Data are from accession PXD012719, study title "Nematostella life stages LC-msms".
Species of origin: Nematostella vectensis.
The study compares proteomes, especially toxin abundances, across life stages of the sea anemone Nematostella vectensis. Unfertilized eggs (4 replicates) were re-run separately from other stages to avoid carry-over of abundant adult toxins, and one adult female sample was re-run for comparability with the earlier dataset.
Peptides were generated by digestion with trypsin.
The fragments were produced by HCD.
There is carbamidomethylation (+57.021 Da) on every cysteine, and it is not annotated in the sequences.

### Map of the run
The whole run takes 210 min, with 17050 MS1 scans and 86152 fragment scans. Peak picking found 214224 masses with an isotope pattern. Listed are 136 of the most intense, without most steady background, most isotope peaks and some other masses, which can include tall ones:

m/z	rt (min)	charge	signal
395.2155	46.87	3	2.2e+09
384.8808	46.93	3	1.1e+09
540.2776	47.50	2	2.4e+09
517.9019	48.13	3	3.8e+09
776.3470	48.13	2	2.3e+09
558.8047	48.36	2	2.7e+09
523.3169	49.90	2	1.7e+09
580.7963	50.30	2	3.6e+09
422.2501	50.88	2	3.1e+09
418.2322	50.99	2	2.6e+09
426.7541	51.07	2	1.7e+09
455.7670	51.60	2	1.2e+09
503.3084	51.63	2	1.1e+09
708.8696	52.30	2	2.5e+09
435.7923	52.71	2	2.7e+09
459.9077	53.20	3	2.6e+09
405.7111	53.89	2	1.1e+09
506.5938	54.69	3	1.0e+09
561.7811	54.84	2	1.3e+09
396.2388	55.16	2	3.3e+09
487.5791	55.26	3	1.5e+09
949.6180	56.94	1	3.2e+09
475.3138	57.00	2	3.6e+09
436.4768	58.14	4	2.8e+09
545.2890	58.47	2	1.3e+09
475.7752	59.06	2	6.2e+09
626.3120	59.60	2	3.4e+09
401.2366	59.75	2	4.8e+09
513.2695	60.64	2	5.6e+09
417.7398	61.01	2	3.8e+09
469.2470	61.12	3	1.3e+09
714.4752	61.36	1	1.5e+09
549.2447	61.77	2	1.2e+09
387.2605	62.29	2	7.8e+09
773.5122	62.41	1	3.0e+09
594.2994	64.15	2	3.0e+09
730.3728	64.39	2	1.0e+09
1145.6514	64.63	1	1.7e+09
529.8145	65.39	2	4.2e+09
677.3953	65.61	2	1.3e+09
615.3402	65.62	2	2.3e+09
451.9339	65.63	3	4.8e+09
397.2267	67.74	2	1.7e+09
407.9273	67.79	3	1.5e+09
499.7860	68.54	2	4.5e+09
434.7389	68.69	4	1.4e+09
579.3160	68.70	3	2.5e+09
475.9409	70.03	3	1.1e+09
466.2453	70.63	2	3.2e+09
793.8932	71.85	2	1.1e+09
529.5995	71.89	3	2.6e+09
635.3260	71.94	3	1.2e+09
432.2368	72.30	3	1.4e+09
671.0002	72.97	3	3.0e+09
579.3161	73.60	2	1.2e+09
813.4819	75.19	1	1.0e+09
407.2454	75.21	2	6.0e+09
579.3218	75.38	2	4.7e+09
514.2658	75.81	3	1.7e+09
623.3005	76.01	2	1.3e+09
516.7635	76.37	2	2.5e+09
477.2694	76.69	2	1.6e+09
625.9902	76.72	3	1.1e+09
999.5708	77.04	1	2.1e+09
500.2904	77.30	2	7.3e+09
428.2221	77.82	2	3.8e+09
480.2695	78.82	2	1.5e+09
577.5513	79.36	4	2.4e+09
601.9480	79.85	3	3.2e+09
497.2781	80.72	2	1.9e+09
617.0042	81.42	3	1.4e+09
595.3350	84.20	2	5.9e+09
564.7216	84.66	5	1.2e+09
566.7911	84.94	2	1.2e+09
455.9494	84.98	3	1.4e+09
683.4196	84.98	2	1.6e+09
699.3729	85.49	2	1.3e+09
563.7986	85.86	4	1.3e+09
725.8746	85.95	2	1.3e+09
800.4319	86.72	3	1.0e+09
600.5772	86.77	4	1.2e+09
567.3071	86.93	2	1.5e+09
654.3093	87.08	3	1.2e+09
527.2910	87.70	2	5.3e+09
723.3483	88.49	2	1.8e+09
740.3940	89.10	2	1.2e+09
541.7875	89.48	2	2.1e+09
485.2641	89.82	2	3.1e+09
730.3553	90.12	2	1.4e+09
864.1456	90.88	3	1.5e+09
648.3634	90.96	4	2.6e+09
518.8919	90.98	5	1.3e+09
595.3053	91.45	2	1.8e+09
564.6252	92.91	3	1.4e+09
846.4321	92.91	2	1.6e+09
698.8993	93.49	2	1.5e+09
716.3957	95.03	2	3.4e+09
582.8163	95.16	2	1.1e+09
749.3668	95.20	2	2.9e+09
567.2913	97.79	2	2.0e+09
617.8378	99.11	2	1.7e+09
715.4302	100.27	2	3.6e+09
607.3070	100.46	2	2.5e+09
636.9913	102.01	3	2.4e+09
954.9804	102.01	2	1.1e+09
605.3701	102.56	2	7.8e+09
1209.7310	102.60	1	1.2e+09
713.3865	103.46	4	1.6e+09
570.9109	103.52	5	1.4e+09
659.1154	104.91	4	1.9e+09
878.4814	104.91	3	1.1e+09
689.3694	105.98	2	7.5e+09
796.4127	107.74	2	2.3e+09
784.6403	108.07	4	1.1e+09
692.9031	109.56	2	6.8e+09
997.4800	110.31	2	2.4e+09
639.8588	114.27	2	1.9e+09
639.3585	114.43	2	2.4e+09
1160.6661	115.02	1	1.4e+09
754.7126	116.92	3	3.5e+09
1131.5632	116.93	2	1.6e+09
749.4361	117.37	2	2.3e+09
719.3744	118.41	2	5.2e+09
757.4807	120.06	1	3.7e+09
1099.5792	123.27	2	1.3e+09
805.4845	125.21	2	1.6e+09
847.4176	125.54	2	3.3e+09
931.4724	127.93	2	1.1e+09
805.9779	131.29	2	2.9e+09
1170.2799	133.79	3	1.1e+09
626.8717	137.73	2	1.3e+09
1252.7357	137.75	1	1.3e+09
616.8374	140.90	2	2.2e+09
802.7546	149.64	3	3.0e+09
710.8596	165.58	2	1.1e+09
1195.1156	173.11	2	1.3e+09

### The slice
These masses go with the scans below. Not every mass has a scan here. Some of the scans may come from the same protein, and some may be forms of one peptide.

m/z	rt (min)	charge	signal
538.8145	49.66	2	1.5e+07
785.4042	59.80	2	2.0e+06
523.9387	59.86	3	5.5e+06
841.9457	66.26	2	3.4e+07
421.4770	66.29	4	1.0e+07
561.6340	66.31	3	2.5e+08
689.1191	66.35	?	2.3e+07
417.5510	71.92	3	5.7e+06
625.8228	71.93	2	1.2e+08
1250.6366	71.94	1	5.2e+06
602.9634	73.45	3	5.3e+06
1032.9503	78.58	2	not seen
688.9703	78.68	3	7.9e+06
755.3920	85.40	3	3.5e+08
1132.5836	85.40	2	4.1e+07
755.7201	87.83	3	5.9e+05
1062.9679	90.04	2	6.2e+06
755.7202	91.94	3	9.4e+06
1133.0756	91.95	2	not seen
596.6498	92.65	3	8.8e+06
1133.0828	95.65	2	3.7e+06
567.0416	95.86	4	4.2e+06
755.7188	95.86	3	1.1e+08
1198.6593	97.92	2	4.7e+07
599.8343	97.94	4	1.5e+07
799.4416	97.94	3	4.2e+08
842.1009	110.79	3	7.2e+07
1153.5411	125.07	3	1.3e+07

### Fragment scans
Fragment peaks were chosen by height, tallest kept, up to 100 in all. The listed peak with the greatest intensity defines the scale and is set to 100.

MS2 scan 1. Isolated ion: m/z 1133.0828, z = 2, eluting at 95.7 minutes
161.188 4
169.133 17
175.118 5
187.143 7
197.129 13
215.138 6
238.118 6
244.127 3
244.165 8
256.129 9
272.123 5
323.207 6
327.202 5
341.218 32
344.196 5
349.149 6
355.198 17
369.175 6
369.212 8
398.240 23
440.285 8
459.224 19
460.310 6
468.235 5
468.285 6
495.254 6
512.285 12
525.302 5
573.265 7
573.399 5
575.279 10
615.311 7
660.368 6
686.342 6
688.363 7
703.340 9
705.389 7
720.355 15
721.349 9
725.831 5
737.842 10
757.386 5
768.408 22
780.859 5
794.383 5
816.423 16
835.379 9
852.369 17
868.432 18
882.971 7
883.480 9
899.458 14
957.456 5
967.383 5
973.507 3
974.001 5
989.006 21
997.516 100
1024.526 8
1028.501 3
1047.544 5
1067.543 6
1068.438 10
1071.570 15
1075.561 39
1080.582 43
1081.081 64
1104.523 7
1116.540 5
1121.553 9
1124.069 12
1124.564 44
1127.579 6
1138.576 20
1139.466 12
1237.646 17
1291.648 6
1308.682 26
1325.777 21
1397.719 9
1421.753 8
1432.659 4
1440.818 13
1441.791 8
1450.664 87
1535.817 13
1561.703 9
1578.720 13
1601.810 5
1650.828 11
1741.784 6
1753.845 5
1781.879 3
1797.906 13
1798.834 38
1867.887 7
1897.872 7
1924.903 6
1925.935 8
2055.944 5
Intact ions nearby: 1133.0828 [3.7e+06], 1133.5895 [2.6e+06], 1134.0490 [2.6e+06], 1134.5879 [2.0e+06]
Fragment assignments:
997.516,y18++
1124.564,parent-NH3++
1075.561,y20++
341.218,y3
1308.682,y12
398.240,y4
768.408,y14++
989.006,y18-NH3++
1138.576,y10
459.224,int PVFD
868.432,y8
169.133,int VP-CO
1237.646,y11
899.458,y16++
1797.906,y16
197.129,int VP
1535.817,y14
1124.069,parent-H2O++
512.285,y5
1650.828,y15
1397.719,b13
1121.553,y10-NH3
244.165,y2
1421.753,y13
1024.526,y9
615.311,b6
1867.887,b17
573.265,int PVFDN
1127.579,b11
1291.648,y12-NH3
1924.903,b18
369.175,b4
323.207,y3-H2O
495.254,y5-NH3
344.196,int PVF
272.123,b3
1753.845,b16
957.456,b9
1028.501,b10
244.127,a3
Top candidate: N[+0.9840]GVPVFDNLAVNRPCVNGPPK
Match confidence: probable
Next best: none found
Source protein: 3-keto-disaccharide hydrolase domain-containing protein (NEMVEDRAFT_v1g246689, A7SQ30)

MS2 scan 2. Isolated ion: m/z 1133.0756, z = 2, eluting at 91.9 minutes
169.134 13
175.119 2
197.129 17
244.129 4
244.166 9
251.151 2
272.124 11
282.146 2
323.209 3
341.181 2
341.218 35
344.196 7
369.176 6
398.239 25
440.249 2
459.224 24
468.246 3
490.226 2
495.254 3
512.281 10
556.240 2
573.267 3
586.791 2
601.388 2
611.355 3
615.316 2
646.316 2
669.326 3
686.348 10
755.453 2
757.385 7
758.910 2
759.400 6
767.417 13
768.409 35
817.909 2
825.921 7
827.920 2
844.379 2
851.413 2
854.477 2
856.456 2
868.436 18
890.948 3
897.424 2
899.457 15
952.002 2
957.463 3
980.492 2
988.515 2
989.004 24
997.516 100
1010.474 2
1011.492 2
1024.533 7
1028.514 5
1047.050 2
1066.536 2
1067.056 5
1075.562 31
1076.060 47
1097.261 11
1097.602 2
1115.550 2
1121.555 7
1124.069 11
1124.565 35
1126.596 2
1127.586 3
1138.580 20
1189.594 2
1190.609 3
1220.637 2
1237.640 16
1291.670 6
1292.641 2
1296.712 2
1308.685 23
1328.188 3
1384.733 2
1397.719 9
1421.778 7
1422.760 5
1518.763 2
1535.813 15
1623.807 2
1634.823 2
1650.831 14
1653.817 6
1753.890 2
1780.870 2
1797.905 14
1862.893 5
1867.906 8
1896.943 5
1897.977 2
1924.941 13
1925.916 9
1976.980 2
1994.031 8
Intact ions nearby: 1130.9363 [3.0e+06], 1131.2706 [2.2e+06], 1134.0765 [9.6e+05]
The same precursor as scan 1, but 4 min earlier. The peaks in common include that scan's y13, y14, y14++, y15, y16, y16++, y18++ and y20++.
Fragment assignments:
997.516,y18++
1076.060,y20++ isotope
768.409,y14++
1124.565,parent-NH3++
341.218,y3
1075.562,y20++
398.239,y4
989.004,y18-NH3++
459.224,int PVFD
1308.685,y12
1138.580,y10
868.436,y8
197.129,int VP
1237.640,y11
1535.813,y14
899.457,y16++
1797.905,y16
1650.831,y15
169.134,int VP-CO
1924.941,b18
1124.069,parent-H2O++
272.124,b3
512.281,y5
686.348,int PVFDNL
1397.719,b13
244.166,y2
1994.031,y18
1867.906,b17
344.196,int PVF
825.921,y15++
1121.555,y10-NH3
1421.778,y13
1024.533,y9
1291.670,y12-NH3
369.176,b4
1896.943,a18
1067.056,y20-NH3++
1028.514,b10
244.129,a3
468.246,b5
890.948,y16-NH3++
1127.586,b11
957.463,b9
573.267,int PVFDN
323.209,y3-H2O
495.254,y5-NH3
611.355,y6
1011.492,b19++
1753.890,b16
341.181,a4
615.316,b6
851.413,y8-NH3
1047.050,y19++
988.515,y18-H2O++
1976.980,y18-NH3
1780.870,y16-NH3
844.379,b8
490.226,int FDNL
440.249,a5
Top candidate: N[+0.9840]GVPVFDNLAVNRPCVNGPPK
Match confidence: secure
Next best: none found
Source protein: 3-keto-disaccharide hydrolase domain-containing protein (NEMVEDRAFT_v1g246689, A7SQ30)

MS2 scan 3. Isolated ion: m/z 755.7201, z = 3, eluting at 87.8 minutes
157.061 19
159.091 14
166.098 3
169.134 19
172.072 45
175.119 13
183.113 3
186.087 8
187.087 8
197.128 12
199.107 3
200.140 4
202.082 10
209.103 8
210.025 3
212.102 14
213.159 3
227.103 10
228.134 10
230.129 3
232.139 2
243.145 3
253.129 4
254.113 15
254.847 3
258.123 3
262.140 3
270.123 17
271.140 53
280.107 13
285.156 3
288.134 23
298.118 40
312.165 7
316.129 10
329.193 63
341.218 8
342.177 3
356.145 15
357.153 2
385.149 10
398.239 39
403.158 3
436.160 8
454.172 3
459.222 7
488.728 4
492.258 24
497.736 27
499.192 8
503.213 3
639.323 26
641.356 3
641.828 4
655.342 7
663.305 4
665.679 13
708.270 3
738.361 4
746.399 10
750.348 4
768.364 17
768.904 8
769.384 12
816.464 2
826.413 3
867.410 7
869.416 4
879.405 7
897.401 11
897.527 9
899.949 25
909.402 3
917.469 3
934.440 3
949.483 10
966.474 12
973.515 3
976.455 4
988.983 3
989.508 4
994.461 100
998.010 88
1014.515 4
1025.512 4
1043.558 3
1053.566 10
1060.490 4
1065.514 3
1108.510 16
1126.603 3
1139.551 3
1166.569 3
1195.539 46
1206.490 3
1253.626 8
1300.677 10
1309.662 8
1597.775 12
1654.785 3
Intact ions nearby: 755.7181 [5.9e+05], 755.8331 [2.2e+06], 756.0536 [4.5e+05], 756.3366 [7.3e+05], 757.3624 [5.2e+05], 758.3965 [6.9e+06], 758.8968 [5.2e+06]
Fragment assignments:
998.010,y18++
271.140,b3
172.072,b2
398.239,y4
899.949,y16++
254.113,b3-NH3
665.679,y18+++
949.483,y17++
768.904,y14++
341.218,y3
1309.662,y12
459.222,int PVFD
655.342,y12++
869.416,y8
1025.512,y9
253.129,b3-H2O
243.145,a3
285.156,int AVN
826.413,y15++
Top candidate: NGVPVFDNLAVNRPCVN[+0.9840]GPPK
Match confidence: secure
Next best: none found
Source protein: 3-keto-disaccharide hydrolase domain-containing protein (NEMVEDRAFT_v1g246689, A7SQ30)

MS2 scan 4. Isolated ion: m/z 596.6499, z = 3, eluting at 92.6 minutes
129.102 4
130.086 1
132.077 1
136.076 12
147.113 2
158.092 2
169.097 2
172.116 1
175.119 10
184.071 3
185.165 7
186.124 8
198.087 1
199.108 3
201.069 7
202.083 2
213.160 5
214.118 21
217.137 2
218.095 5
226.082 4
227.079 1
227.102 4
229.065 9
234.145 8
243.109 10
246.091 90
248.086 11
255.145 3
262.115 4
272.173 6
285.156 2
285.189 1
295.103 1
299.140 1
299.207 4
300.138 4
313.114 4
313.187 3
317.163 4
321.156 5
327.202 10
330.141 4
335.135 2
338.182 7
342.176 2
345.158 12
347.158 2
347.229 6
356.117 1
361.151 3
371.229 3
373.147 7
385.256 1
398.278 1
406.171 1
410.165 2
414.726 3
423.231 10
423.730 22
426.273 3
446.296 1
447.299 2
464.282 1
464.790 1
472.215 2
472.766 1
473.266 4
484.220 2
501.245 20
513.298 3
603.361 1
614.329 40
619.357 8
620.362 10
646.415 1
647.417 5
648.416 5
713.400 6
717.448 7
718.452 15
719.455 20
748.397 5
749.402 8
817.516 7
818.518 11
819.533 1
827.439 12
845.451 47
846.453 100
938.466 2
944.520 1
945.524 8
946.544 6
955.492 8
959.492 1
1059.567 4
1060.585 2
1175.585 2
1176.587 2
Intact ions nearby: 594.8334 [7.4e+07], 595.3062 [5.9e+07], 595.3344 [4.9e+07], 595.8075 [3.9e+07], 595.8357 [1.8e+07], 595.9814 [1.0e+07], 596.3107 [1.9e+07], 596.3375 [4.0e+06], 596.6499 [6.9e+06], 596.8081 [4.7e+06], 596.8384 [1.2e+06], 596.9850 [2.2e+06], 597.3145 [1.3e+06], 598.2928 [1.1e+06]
Fragment assignments:
614.329,y4
214.118,b3
501.245,y3
136.076,immonium Y
827.439,y6
243.109,int ANG
327.202,b4
175.119,y1
955.492,y7
186.124,a3
338.182,y2
713.400,y5
321.156,y2-NH3
299.207,a4
426.273,b5
342.176,int QNV
938.466,y7-NH3
335.135,int NGY
1176.587,y9 isotope
484.220,y3-NH3
1175.585,y9
285.156,int VAN
158.092,y1-NH3
406.171,int YQN
398.278,a5
959.492,b10
Top candidate: GGVIVANGYQNVIYYR selected as M+2
Match confidence: secure
Next best: none found
Source protein: 3-keto-disaccharide hydrolase domain-containing protein (NEMVEDRAFT_v1g246689, A7SQ30)

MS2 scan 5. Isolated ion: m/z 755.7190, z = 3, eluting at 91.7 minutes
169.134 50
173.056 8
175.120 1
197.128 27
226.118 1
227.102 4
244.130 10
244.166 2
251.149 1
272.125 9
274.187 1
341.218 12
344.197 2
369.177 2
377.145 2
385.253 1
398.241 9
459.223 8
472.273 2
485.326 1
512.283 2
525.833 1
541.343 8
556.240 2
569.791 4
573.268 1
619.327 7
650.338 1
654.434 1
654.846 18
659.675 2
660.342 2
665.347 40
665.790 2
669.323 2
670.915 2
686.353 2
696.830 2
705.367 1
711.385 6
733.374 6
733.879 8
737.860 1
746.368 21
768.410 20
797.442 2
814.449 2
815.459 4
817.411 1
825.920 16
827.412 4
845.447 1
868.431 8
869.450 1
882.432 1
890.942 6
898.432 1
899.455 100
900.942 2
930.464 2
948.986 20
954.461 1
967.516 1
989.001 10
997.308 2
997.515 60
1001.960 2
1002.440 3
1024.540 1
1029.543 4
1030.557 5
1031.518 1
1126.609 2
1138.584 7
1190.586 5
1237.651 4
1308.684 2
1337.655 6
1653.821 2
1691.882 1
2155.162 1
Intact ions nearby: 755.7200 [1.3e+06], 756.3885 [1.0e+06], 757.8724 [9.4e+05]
Same neutral mass as scan 2, in a different charge state and at about the same time. The peaks in common include that scan's y9, y10, y11, y12, y14++, y15++, y16++ and y18++.
Fragment assignments:
899.455,y16++
997.515,y18++
169.134,int VP-CO
665.347,y18+++
197.128,int VP
948.986,y17++
768.410,y14++
654.846,y12++
825.920,y15++
341.218,y3
989.001,y18-NH3++
244.130,a3
272.125,b3
398.241,y4
173.056,b2
459.223,int PVFD
868.431,y8
619.327,y11++
1138.584,y10
890.942,y16-NH3++
711.385,y13++
1237.651,y11
569.791,y10++
244.166,y2
369.177,b4
1308.684,y12
344.197,int PVF
512.283,y5
686.353,int PVFDNL
377.145,int FDN
817.411,y15-NH3++
573.268,int PVFDN
1024.540,y9
954.461,b18-NH3++
Top candidate: N[+0.9840]GVPVFDNLAVNRPCVNGPPK
Match confidence: secure
Next best: none found
Source protein: 3-keto-disaccharide hydrolase domain-containing protein (NEMVEDRAFT_v1g246689, A7SQ30)

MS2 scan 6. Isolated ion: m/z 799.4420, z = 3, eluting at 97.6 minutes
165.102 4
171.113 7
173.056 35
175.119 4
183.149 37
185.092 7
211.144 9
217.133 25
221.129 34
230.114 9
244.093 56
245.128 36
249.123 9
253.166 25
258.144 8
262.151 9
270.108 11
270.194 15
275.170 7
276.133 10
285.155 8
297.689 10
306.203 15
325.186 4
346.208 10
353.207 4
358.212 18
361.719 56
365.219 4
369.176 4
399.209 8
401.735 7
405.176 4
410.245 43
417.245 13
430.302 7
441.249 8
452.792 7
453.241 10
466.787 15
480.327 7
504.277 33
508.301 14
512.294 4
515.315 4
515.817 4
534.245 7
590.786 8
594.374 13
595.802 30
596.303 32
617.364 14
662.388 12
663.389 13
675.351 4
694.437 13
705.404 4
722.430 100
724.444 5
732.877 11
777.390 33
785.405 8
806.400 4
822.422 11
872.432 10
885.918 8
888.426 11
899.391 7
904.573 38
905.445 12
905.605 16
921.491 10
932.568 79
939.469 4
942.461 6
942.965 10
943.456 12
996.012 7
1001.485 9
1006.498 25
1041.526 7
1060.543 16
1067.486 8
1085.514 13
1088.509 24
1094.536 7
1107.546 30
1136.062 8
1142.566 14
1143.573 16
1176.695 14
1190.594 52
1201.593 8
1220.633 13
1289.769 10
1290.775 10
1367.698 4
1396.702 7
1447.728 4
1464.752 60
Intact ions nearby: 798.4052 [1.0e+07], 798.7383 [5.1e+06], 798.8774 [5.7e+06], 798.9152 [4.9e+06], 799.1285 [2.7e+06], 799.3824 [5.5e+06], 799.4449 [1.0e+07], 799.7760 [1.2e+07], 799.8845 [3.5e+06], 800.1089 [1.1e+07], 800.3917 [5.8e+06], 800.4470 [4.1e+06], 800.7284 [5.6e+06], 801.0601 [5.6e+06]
Fragment assignments:
722.430,b6
932.568,b8
1464.752,y13
361.719,b6++
410.245,b7++
904.573,a8
183.149,int PL-CO
245.128,int PF
777.390,y7
504.277,y5
1107.546,y10
217.133,int PF-CO
1006.498,y9
253.166,b2-NH3
358.212,int IPF
270.194,b2
466.787,b8++
617.364,y6
1176.695,b10
594.374,b5
1220.633,y11
417.245,y4
694.437,a6
905.445,y8
732.877,y13++
888.426,y8-NH3
297.689,b5++
1290.775,b11 isotope
346.208,y3
1289.769,b11
230.114,int TQ
211.144,int PL
258.144,y2-NH3
401.735,b7-NH3++
480.327,b4
275.170,y2
675.351,y12-H2O++
515.817,b9++ isotope
325.186,int PLN
175.119,b3-H2O++
1447.728,y13-NH3
705.404,b6-NH3
353.207,b6-NH3++
1367.698,y12
515.315,b9++
Top candidate: LRPLNQPIPFLTTQCISAAQK
Match confidence: secure
Next best: none found
Source protein: 3-keto-disaccharide hydrolase domain-containing protein (NEMVEDRAFT_v1g246689, A7SQ30)
Looks chimeric with: TPEQCPSVVSLLSESYNPHVR, 3+, precursor 800.39. Ions: y4 508.301, y6 785.405, y7 872.432, b8 899.391, y8 1001.485, y9 1088.509, y10 1201.593

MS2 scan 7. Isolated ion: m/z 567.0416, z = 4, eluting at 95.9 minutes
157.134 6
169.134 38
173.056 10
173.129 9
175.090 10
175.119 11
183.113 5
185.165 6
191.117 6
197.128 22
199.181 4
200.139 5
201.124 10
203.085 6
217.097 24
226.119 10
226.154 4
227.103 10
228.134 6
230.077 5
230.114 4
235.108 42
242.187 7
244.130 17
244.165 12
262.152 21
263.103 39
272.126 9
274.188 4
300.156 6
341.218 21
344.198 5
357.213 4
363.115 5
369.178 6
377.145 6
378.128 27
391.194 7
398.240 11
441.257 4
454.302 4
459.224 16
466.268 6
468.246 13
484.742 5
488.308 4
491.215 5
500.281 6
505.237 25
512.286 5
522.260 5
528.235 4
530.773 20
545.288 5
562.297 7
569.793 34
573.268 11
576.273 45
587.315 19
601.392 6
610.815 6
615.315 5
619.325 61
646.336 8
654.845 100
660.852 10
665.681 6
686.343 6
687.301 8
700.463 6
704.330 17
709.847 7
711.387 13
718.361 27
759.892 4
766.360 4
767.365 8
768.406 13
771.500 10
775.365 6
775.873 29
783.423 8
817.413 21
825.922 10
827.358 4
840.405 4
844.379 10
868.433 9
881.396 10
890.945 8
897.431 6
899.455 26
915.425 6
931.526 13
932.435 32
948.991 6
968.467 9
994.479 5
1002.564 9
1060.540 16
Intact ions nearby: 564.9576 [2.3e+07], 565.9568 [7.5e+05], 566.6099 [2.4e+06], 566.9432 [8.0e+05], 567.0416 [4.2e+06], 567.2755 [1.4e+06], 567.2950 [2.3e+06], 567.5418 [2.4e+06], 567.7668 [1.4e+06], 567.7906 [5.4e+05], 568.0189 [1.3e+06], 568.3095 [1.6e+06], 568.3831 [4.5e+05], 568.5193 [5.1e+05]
Same neutral mass as scan 2, at another charge, but 4 min later. Recurring here: that scan's y2, y3, y4, y5, y8, y14++, y15++ and y16++.
Fragment assignments:
654.845,y12++
619.325,y11++
569.793,y10++
899.455,y16++
341.218,y3
817.413,y15-NH3++
587.315,a6
244.130,a3
459.224,int PVFD
468.246,b5
711.387,y13++
768.406,y14++
244.165,y2
573.268,int PVFDN
398.240,y4
825.922,y15++
844.379,b8
173.056,b2
272.126,b3
868.433,y8
646.336,y12-NH3++
890.945,y16-NH3++
610.815,y11-NH3++
369.178,b4
377.145,int FDN
948.991,y17++
512.286,y5
344.198,int PVF
615.315,b6
226.154,y2-H2O
528.235,int NRPC
441.257,int AVNR
759.892,y14-NH3++
827.358,b8-NH3
Top candidate: N[+0.9840]GVPVFDNLAVNRPCVNGPPK
Match confidence: secure
Next best: none found
Source protein: 3-keto-disaccharide hydrolase domain-containing protein (NEMVEDRAFT_v1g246689, A7SQ30)

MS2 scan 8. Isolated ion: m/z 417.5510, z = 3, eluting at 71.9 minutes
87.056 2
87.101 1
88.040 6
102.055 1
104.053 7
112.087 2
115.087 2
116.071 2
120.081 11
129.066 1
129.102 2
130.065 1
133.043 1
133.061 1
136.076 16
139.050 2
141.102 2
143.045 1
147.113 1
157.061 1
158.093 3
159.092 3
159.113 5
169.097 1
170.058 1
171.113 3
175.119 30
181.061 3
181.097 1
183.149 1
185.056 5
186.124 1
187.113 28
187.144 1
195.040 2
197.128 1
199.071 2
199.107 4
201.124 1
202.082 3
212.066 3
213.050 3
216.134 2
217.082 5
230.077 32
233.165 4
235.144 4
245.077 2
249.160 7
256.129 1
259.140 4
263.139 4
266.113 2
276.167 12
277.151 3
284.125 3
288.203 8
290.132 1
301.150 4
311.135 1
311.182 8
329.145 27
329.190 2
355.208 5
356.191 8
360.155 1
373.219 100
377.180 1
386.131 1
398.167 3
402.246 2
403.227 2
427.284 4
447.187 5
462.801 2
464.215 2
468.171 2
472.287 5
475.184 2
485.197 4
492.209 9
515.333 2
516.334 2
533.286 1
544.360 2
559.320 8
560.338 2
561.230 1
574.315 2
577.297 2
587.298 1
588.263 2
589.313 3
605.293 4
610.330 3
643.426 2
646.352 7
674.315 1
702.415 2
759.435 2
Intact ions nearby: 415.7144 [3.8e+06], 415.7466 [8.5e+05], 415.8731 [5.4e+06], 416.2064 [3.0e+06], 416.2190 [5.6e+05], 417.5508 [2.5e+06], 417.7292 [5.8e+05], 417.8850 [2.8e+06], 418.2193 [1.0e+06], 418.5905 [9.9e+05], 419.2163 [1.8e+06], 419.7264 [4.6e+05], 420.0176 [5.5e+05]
Fragment assignments:
373.219,y3
230.077,b2
175.119,y1
187.113,y3++
329.145,b3
136.076,immonium Y
276.167,y2
492.209,b4
356.191,y3-NH3
559.320,y5
646.352,y6
88.040,a1
355.208,y3-H2O
472.287,y4
263.139,int VY
301.150,a3
235.144,int VY-CO
605.293,b5
259.140,y2-NH3
199.107,int PT
212.066,b2-H2O
158.093,y1-NH3
213.050,b2-NH3
171.113,int PT-CO
202.082,a2
475.184,b4-NH3
588.263,b5-NH3
87.056,immonium N
759.435,y7
464.215,a4
577.297,a5
112.087,immonium R-NH3
197.128,int VP
201.124,int LS
181.097,int PT-H2O
377.180,int NVY
674.315,b6-H2O
311.135,b3-H2O
Top candidate: DNVYLSSVPTR
Match confidence: secure
Next best: none found
Source protein: 3-keto-disaccharide hydrolase domain-containing protein (NEMVEDRAFT_v1g246689, A7SQ30)

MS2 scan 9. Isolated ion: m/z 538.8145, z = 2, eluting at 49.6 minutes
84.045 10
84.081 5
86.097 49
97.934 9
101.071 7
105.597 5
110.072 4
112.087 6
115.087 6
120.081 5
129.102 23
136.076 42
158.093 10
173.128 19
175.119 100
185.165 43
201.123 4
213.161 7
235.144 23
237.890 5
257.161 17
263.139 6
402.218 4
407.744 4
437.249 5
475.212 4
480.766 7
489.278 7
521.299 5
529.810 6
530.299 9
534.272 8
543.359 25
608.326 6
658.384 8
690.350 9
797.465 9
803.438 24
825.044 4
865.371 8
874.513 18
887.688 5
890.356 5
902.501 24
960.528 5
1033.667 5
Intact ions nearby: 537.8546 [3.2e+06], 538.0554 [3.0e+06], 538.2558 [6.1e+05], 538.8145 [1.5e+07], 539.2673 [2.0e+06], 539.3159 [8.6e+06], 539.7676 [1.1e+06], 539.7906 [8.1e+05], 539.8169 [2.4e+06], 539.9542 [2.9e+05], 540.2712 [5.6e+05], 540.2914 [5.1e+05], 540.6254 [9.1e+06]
Fragment assignments:
175.119,y1
86.097,immonium L/I
185.165,int VL-CO
136.076,immonium Y
543.359,y5
803.438,b7
902.501,b8
235.144,a2
874.513,a8
257.161,y2-NH3
158.093,y1-NH3
690.350,b6
797.465,y7-NH3
530.299,parent-NH3++
658.384,y6
534.272,b4
480.766,y8-NH3++
213.161,int VL
489.278,y8++
263.139,b2
529.810,parent-H2O++
112.087,immonium R-NH3
960.528,y8-NH3
407.744,y7++
402.218,b7++
Top candidate: VYRDGVLVR
Match confidence: secure
Next best: none found
Source protein: 3-keto-disaccharide hydrolase domain-containing protein (NEMVEDRAFT_v1g246689, A7SQ30)

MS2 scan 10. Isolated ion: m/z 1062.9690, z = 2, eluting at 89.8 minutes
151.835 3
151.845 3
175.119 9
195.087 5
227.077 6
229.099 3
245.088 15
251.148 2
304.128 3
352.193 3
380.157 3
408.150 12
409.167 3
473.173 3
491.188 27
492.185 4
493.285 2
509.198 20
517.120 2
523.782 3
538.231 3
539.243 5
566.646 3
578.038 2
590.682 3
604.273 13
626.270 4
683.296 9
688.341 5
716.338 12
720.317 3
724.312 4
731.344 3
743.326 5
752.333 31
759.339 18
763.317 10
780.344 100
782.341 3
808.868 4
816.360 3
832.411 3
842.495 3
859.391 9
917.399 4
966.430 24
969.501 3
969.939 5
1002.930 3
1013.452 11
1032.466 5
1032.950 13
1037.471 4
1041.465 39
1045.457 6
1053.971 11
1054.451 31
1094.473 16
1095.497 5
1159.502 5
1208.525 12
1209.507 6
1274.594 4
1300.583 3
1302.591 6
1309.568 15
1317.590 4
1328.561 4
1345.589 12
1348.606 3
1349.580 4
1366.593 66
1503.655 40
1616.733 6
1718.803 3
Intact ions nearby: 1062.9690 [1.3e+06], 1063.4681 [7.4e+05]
Fragment assignments:
780.344,y7
1366.593,y13
1503.655,y14
752.333,y14++
1054.451,parent-NH3++
491.188,b5-H2O
966.430,y8
509.198,b5
759.339,b7
1094.473,y10
1309.568,y12
245.088,b3
604.273,b6-H2O
1345.589,b13
1208.525,y11
408.150,b4
1053.971,parent-H2O++
1013.452,b10-H2O
763.317,y7-NH3
175.119,y1
683.296,y6
859.391,y16++
227.077,b3-H2O
1616.733,y15
539.243,y4
195.087,int HG
743.326,y14-H2O++
1159.502,b12
1349.580,y13-NH3
626.270,y5
917.399,b9
1037.471,y9
808.868,y15++
1317.590,a13
1328.561,b13-NH3
816.360,b8
731.344,a7
380.157,a4
251.148,int LH
Top candidate: [+43.0058]-GSGYTLHGTNGAWPGSGFCR
Match confidence: probable
Next best: none found
Source protein: 3-keto-disaccharide hydrolase domain-containing protein (NEMVEDRAFT_v1g246689, A7SQ30)

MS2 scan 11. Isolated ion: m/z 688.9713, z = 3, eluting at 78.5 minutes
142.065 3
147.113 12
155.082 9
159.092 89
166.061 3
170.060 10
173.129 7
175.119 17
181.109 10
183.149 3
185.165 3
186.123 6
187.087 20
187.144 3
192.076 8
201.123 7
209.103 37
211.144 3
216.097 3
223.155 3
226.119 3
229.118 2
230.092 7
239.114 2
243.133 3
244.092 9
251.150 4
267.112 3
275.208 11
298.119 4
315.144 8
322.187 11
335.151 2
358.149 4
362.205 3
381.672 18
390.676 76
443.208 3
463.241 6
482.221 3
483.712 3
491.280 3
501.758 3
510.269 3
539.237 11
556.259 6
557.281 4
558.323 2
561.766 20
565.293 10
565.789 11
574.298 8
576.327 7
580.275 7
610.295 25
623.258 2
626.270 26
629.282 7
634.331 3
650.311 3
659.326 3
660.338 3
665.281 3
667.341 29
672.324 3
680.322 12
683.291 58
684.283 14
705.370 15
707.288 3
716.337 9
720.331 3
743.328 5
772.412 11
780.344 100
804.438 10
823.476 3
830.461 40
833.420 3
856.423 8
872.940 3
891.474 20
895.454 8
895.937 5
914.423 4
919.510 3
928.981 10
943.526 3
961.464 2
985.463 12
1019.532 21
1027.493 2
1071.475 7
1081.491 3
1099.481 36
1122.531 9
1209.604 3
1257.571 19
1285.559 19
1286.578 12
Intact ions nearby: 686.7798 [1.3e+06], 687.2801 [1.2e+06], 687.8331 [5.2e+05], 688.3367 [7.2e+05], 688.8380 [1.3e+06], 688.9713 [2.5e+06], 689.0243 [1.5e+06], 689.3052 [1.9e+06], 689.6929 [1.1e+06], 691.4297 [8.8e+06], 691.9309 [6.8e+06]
Fragment assignments:
780.344,y7
159.092,immonium W
390.676,y7++
683.291,y6
1099.481,b12
626.270,y5
1285.559,b13
1257.571,a13
381.672,y7-H2O++
175.119,y1
539.237,y4
155.082,int PG
716.337,b7
315.144,int GAW
251.150,int LH
223.155,int LH-CO
482.221,y3
483.712,y8++
665.281,y6-H2O
335.151,y2
Top candidate: GSGYTLHGTN[-17.0265]GAWPGSGFCR
Match confidence: outside chance
Next best: none found
Source protein: 3-keto-disaccharide hydrolase domain-containing protein (NEMVEDRAFT_v1g246689, A7SQ30), if the peptide is right

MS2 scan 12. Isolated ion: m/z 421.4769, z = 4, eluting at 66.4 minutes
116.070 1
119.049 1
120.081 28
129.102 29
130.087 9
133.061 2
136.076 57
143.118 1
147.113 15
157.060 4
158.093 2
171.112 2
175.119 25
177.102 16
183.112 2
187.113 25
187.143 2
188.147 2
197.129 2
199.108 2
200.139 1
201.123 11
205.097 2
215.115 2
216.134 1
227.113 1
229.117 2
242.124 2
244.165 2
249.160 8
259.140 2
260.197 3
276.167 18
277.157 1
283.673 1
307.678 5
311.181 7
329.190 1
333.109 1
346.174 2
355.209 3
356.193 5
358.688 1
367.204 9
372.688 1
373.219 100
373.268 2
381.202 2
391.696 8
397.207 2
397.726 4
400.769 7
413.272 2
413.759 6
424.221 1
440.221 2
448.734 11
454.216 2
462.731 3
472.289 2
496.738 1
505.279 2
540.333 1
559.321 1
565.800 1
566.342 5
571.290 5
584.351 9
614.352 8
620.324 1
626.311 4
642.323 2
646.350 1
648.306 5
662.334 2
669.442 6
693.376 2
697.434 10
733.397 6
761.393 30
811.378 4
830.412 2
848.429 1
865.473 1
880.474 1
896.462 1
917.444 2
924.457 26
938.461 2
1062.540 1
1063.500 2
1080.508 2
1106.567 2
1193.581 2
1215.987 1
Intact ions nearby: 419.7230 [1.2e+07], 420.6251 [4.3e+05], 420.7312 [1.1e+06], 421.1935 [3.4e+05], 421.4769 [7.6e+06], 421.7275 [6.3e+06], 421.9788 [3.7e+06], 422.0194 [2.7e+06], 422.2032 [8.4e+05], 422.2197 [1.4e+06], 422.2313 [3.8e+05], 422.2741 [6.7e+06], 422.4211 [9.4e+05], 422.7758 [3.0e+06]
Relative to scan 8, this peptide measures about 432.25 Da heavier. Shared peaks include that scan's y1, y2, y3, y3++, y4, y5 and y6. Shifted by that mass: that scan's b2 to 662.334 (b5 here), b3 to 761.393 (b6 here), b4 to 924.457 (b7 here).
Fragment assignments:
373.219,y3
136.076,immonium Y
761.393,b6
924.457,b7
187.113,y3++
175.119,y1
276.167,y2
201.123,int LS
249.160,a2
733.397,a6
356.193,y3-NH3
355.209,y3-H2O
462.731,b7++
199.108,int PT
1106.567,b9-H2O
662.334,b5
259.140,b2-H2O
197.129,int VP
158.093,y1-NH3
381.202,b6++
454.216,b7-NH3++
472.289,y4
171.112,int PT-CO
183.112,int LS-H2O
559.321,y5
896.462,a7
646.350,y6
277.157,b2
372.688,b6-NH3++
Top candidate: IYRDNVYLSSVPTR
Match confidence: secure
Next best: none found
Source protein: 3-keto-disaccharide hydrolase domain-containing protein (NEMVEDRAFT_v1g246689, A7SQ30)

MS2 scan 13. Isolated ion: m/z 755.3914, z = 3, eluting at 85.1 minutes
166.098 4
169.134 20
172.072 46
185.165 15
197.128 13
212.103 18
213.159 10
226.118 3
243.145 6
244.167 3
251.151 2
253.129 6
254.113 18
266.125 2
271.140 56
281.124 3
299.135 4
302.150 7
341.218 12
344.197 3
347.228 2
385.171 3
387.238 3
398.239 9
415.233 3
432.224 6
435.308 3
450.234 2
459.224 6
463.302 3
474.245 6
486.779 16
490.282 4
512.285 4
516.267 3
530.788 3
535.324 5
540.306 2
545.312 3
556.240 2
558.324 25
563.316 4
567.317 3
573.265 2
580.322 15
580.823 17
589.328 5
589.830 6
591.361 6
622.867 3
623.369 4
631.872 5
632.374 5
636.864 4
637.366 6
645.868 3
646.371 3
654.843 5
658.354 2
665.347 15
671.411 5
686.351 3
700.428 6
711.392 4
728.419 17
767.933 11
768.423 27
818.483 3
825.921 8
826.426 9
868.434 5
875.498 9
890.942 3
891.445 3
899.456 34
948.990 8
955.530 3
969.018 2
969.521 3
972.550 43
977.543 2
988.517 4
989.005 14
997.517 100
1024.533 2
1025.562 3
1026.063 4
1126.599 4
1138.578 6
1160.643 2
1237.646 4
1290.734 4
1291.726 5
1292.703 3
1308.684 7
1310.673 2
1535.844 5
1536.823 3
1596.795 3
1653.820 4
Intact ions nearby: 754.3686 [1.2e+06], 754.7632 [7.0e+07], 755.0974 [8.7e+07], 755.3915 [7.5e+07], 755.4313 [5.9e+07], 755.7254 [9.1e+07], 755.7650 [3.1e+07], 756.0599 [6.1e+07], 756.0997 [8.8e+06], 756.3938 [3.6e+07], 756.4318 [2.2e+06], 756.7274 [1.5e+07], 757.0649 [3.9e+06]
Compared with scan 5, the neutral mass is about 0.98 Da lighter. Shared peaks include scan 5's y12, y12++, y13++, y15++, y16++, y17++, y18++ and y18+++. Shifted by that mass: scan 5's b2 to 172.072, b3 to 271.140.
Fragment assignments:
997.517,y18++
271.140,b3
172.072,b2
899.456,y16++
169.134,int VP-CO
254.113,b3-NH3
665.347,y18+++
989.005,y18-NH3++
197.128,int VP
341.218,y3
826.426,y15++ isotope
398.239,y4
825.921,y15++
948.990,y17++
1308.684,y12
459.224,int PVFD
1138.578,y10
243.145,a3
253.129,b3-H2O
868.434,y8
654.843,y12++
1237.646,y11
512.285,y5
1653.820,b15
988.517,y18-H2O++
711.392,y13++
686.351,int PVFDNL
891.445,y16-NH3++ isotope
244.167,y2
344.197,int PVF
890.942,y16-NH3++
1024.533,y9
450.234,b5-NH3
573.265,int PVFDN
Top candidate: NGVPVFDNLAVNRPCVNGPPK
Match confidence: secure
Next best: none found
Source protein: 3-keto-disaccharide hydrolase domain-containing protein (NEMVEDRAFT_v1g246689, A7SQ30)

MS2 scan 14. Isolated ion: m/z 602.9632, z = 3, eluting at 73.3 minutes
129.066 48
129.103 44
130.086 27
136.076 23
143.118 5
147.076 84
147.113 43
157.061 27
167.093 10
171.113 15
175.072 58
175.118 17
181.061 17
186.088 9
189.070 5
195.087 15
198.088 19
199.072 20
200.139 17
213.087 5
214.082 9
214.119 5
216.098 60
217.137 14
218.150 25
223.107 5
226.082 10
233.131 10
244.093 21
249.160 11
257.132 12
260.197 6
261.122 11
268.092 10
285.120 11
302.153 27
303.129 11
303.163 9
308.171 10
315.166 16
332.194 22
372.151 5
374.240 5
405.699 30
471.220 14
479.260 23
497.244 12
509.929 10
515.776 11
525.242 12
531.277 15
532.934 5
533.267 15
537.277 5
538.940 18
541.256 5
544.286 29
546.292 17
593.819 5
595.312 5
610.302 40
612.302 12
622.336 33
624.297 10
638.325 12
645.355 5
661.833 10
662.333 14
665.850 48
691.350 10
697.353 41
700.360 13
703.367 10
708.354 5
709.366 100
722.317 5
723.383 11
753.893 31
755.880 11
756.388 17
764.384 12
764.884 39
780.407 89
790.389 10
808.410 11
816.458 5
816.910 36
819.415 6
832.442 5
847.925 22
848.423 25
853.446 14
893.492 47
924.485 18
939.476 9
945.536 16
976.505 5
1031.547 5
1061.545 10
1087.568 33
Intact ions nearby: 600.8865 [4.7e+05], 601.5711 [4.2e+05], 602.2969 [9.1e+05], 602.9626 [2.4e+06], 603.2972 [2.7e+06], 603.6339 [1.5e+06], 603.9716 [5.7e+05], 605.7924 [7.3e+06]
Fragment assignments:
709.366,y14++
780.407,y7
147.076,a2
216.098,int SQ
175.072,b2
665.850,y13++
893.492,y8
129.103,y1-H2O
147.113,y1
610.302,y5
764.884,y15-NH3++
816.910,y16++
622.336,y12++
1087.568,y10
544.286,y10++
130.086,y1-NH3
157.061,b2-H2O
302.153,int GIM
218.150,y2
479.260,y4
332.194,y3
244.093,b3-H2O
198.088,int SQ-H2O
200.139,y2-H2O
315.166,y3-NH3
171.113,int LG
195.087,int GH
700.360,y14-H2O++
764.384,y15-H2O++
285.120,int SSQ-H2O
303.129,int SSQ
515.776,y9++
723.383,y6
308.171,int GHL
167.093,int GH-CO
186.088,int NA
372.151,b4-H2O
593.819,y11++
143.118,int LG-CO
214.119,int GVG
Top candidate: SSSQSSGVGHLGIMFNAK
Match confidence: secure
Next best: none found
Source protein: 3-keto-disaccharide hydrolase domain-containing protein (NEMVEDRAFT_v1g246689, A7SQ30)

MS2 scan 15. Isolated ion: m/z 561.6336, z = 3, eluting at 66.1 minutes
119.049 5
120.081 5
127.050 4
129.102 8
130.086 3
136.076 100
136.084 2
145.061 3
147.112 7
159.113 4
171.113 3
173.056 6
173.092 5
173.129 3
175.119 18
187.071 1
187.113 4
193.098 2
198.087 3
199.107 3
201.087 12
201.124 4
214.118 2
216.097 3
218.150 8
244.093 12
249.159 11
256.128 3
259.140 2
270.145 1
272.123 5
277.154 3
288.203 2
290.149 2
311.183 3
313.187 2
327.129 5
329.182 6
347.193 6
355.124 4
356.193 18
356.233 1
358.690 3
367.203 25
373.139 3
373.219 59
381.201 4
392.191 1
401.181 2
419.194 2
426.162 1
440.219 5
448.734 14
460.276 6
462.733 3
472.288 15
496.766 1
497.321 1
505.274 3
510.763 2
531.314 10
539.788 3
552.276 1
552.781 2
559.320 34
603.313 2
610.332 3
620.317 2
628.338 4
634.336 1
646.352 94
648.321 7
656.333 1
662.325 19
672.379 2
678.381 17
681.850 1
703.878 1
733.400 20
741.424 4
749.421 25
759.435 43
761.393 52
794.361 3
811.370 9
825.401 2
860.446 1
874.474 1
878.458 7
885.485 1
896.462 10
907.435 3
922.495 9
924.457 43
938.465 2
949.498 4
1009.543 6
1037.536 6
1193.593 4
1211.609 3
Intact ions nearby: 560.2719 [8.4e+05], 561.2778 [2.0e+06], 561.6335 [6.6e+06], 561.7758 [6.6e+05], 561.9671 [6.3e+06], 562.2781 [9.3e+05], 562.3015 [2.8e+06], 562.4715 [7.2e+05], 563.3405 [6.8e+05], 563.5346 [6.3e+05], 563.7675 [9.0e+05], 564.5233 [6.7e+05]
Same neutral mass as scan 12, at another charge and at about the same time. The peaks in common include that scan's b7, b7++, y1, y3, y3++, y4, y5 and y6.
Fragment assignments:
136.076,immonium Y
646.352,y6
373.219,y3
761.393,b6
759.435,y7
924.457,b7
559.320,y5
733.400,a6
662.325,b5
356.193,y3-NH3
175.119,y1
472.288,y4
249.159,a2
896.462,a7
922.495,y8
1037.536,b8
1009.543,a8
741.424,y7-H2O
628.338,y6-H2O
381.201,b6++
187.113,y3++
201.124,int LS
1193.593,b10-H2O
907.435,b7-NH3
462.733,b7++
199.107,int PT
277.154,b2
1211.609,b10
173.129,int LS-CO
171.113,int PT-CO
214.118,int NV
510.763,b8-NH3++
703.878,y12++
Top candidate: IYRDNVYLSSVPTR
Match confidence: secure
Next best: none found
Source protein: 3-keto-disaccharide hydrolase domain-containing protein (NEMVEDRAFT_v1g246689, A7SQ30)

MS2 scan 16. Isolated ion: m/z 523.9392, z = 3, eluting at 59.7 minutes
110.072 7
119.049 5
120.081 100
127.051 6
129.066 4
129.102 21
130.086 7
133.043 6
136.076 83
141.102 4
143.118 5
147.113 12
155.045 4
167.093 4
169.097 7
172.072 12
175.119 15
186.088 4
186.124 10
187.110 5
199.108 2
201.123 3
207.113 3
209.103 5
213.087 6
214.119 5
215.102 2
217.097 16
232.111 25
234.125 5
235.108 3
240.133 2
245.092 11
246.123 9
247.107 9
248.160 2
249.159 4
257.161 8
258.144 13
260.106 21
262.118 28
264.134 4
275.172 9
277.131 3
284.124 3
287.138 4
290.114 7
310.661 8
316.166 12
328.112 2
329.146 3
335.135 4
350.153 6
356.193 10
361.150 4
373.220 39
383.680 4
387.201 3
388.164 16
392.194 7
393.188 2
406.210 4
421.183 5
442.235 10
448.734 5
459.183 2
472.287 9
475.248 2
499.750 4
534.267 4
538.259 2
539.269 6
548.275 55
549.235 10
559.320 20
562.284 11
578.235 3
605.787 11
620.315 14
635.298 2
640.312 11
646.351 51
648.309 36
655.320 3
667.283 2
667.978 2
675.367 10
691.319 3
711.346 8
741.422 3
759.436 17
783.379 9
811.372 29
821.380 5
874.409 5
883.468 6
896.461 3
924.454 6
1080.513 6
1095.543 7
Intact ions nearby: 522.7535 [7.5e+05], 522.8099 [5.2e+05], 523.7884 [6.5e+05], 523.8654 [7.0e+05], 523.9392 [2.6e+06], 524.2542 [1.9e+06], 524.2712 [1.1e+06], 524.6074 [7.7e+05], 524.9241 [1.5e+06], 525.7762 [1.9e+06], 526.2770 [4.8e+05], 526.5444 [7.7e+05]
Relative to scan 12, the neutral mass is about 113.08 Da lighter. The peaks in common include scan 12's y1, y3, y3++, y4, y5 and y6. Shifted by that mass: that scan's b6 to 648.309 (b5 here), b7 to 811.372 (b6 here).
Fragment assignments:
136.076,immonium Y
646.351,y6
373.220,y3
648.309,b5
811.372,b6
559.320,y5
759.436,y7
175.119,y1
620.315,a5
356.193,y3-NH3
549.235,b4
783.379,a6
472.287,y4
1080.513,b9-H2O
924.454,b7
187.110,y3++
896.461,a7
741.422,y7-H2O
329.146,int DNV
Top candidate: YRDNVYLSSVPTR
Match confidence: secure
Next best: none found
Source protein: 3-keto-disaccharide hydrolase domain-containing protein (NEMVEDRAFT_v1g246689, A7SQ30)

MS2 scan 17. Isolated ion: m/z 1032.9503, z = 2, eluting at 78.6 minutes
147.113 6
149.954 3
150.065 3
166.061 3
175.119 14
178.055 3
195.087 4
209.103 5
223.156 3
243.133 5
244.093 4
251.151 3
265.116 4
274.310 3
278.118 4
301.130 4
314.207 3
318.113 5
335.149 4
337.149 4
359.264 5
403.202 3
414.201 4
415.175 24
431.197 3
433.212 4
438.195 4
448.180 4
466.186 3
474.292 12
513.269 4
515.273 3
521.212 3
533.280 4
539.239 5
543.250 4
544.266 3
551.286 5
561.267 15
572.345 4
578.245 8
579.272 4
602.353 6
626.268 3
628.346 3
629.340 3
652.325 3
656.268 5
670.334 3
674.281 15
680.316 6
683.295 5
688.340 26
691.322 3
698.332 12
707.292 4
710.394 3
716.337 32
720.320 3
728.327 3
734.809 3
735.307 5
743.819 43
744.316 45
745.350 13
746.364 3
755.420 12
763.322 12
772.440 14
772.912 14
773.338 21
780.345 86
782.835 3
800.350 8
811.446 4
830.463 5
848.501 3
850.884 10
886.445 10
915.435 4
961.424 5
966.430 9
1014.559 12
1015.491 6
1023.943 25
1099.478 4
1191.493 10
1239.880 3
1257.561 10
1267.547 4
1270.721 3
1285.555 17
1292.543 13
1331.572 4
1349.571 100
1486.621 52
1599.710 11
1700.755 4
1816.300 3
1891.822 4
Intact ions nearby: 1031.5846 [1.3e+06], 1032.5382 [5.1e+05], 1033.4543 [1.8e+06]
Relative to scan 10, this peptide measures about 60.04 Da lighter. The peaks in common include that scan's y1, y4, y5, y6, y7 and y8. Shifted by that mass: scan 10's b12 to 1099.478, b13 to 1285.555.
Fragment assignments:
1349.571,y13
780.345,y7
1486.621,y14
744.316,y14++ isotope
743.819,y14++
716.337,b7
688.340,a7
1023.943,parent-H2O++
1285.555,b13
561.267,b6-H2O
175.119,y1
1292.543,y12
763.322,y7-NH3
698.332,b7-H2O
1599.710,y15
1257.561,a13
1191.493,y11
850.884,y16++
966.430,y8
800.350,y15++
551.286,a6
539.239,y4
683.295,y6
735.307,y14-NH3++
1099.478,b12
448.180,b5-H2O
265.116,int YT
1700.755,y16
195.087,int HG
438.195,a5
335.149,y2
1267.547,b13-H2O
1331.572,y13-H2O
579.272,b6
720.320,b15++
223.156,int LH-CO
251.151,int LH
734.809,y14-H2O++
626.268,y5
466.186,b5
Top candidate: GSGYTLHGTN[-17.0265]GAWPGSGFCR
Match confidence: favoured
Next best: none found
Source protein: 3-keto-disaccharide hydrolase domain-containing protein (NEMVEDRAFT_v1g246689, A7SQ30), if the peptide is right

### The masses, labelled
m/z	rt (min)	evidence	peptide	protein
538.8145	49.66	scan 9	VYRDGVLVR	3-keto-disaccharide hydrolase domain-containing protein (A7SQ30)
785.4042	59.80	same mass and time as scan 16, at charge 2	YRDNVYLSSVPTR	3-keto-disaccharide hydrolase domain-containing protein (A7SQ30)
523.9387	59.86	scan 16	YRDNVYLSSVPTR	3-keto-disaccharide hydrolase domain-containing protein (A7SQ30)
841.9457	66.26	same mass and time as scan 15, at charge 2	IYRDNVYLSSVPTR	3-keto-disaccharide hydrolase domain-containing protein (A7SQ30)
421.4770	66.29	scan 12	IYRDNVYLSSVPTR	3-keto-disaccharide hydrolase domain-containing protein (A7SQ30)
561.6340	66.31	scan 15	IYRDNVYLSSVPTR	3-keto-disaccharide hydrolase domain-containing protein (A7SQ30)
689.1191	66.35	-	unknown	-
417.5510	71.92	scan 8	DNVYLSSVPTR	3-keto-disaccharide hydrolase domain-containing protein (A7SQ30)
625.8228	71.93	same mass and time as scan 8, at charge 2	DNVYLSSVPTR	3-keto-disaccharide hydrolase domain-containing protein (A7SQ30)
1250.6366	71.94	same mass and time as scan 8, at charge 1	DNVYLSSVPTR	3-keto-disaccharide hydrolase domain-containing protein (A7SQ30)
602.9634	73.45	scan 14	SSSQSSGVGHLGIMFNAK	3-keto-disaccharide hydrolase domain-containing protein (A7SQ30)
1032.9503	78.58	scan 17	GSGYTLHGTN[-17.0265]GAWPGSGFCR (uncertain)	3-keto-disaccharide hydrolase domain-containing protein (A7SQ30), if the peptide is right
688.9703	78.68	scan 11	GSGYTLHGTN[-17.0265]GAWPGSGFCR (only a guess)	3-keto-disaccharide hydrolase domain-containing protein (A7SQ30), if the peptide is right
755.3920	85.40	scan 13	NGVPVFDNLAVNRPCVNGPPK	3-keto-disaccharide hydrolase domain-containing protein (A7SQ30)
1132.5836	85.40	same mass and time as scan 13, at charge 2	NGVPVFDNLAVNRPCVNGPPK	3-keto-disaccharide hydrolase domain-containing protein (A7SQ30)
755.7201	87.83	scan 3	NGVPVFDNLAVNRPCVN[+0.9840]GPPK	3-keto-disaccharide hydrolase domain-containing protein (A7SQ30)
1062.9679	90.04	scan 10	[+43.0058]-GSGYTLHGTNGAWPGSGFCR	3-keto-disaccharide hydrolase domain-containing protein (A7SQ30)
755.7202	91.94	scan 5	N[+0.9840]GVPVFDNLAVNRPCVNGPPK	3-keto-disaccharide hydrolase domain-containing protein (A7SQ30)
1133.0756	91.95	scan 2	N[+0.9840]GVPVFDNLAVNRPCVNGPPK	3-keto-disaccharide hydrolase domain-containing protein (A7SQ30)
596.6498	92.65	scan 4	GGVIVANGYQNVIYYR selected as M+2	3-keto-disaccharide hydrolase domain-containing protein (A7SQ30)
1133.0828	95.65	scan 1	N[+0.9840]GVPVFDNLAVNRPCVNGPPK	3-keto-disaccharide hydrolase domain-containing protein (A7SQ30)
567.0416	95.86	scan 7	N[+0.9840]GVPVFDNLAVNRPCVNGPPK	3-keto-disaccharide hydrolase domain-containing protein (A7SQ30)
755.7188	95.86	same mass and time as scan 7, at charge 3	N[+0.9840]GVPVFDNLAVNRPCVNGPPK	3-keto-disaccharide hydrolase domain-containing protein (A7SQ30)
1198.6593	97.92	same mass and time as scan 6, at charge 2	LRPLNQPIPFLTTQCISAAQK	3-keto-disaccharide hydrolase domain-containing protein (A7SQ30)
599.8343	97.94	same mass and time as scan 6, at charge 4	LRPLNQPIPFLTTQCISAAQK	3-keto-disaccharide hydrolase domain-containing protein (A7SQ30)
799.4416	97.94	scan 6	LRPLNQPIPFLTTQCISAAQK	3-keto-disaccharide hydrolase domain-containing protein (A7SQ30)
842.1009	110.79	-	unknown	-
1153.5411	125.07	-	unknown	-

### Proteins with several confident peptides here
- Scans 1, 2, 3, 4, 5, 6, 7, 8, 9, 10, 12, 13, 14, 15 and 16: 9 peptides of 3-keto-disaccharide hydrolase domain-containing protein (NEMVEDRAFT_v1g246689, A7SQ30). These scans cover residues 486-506, 524-537, 544-559, 563-603, 628-645 and 706-714 of its 748 residues. Scans 11 and 17 may belong here too.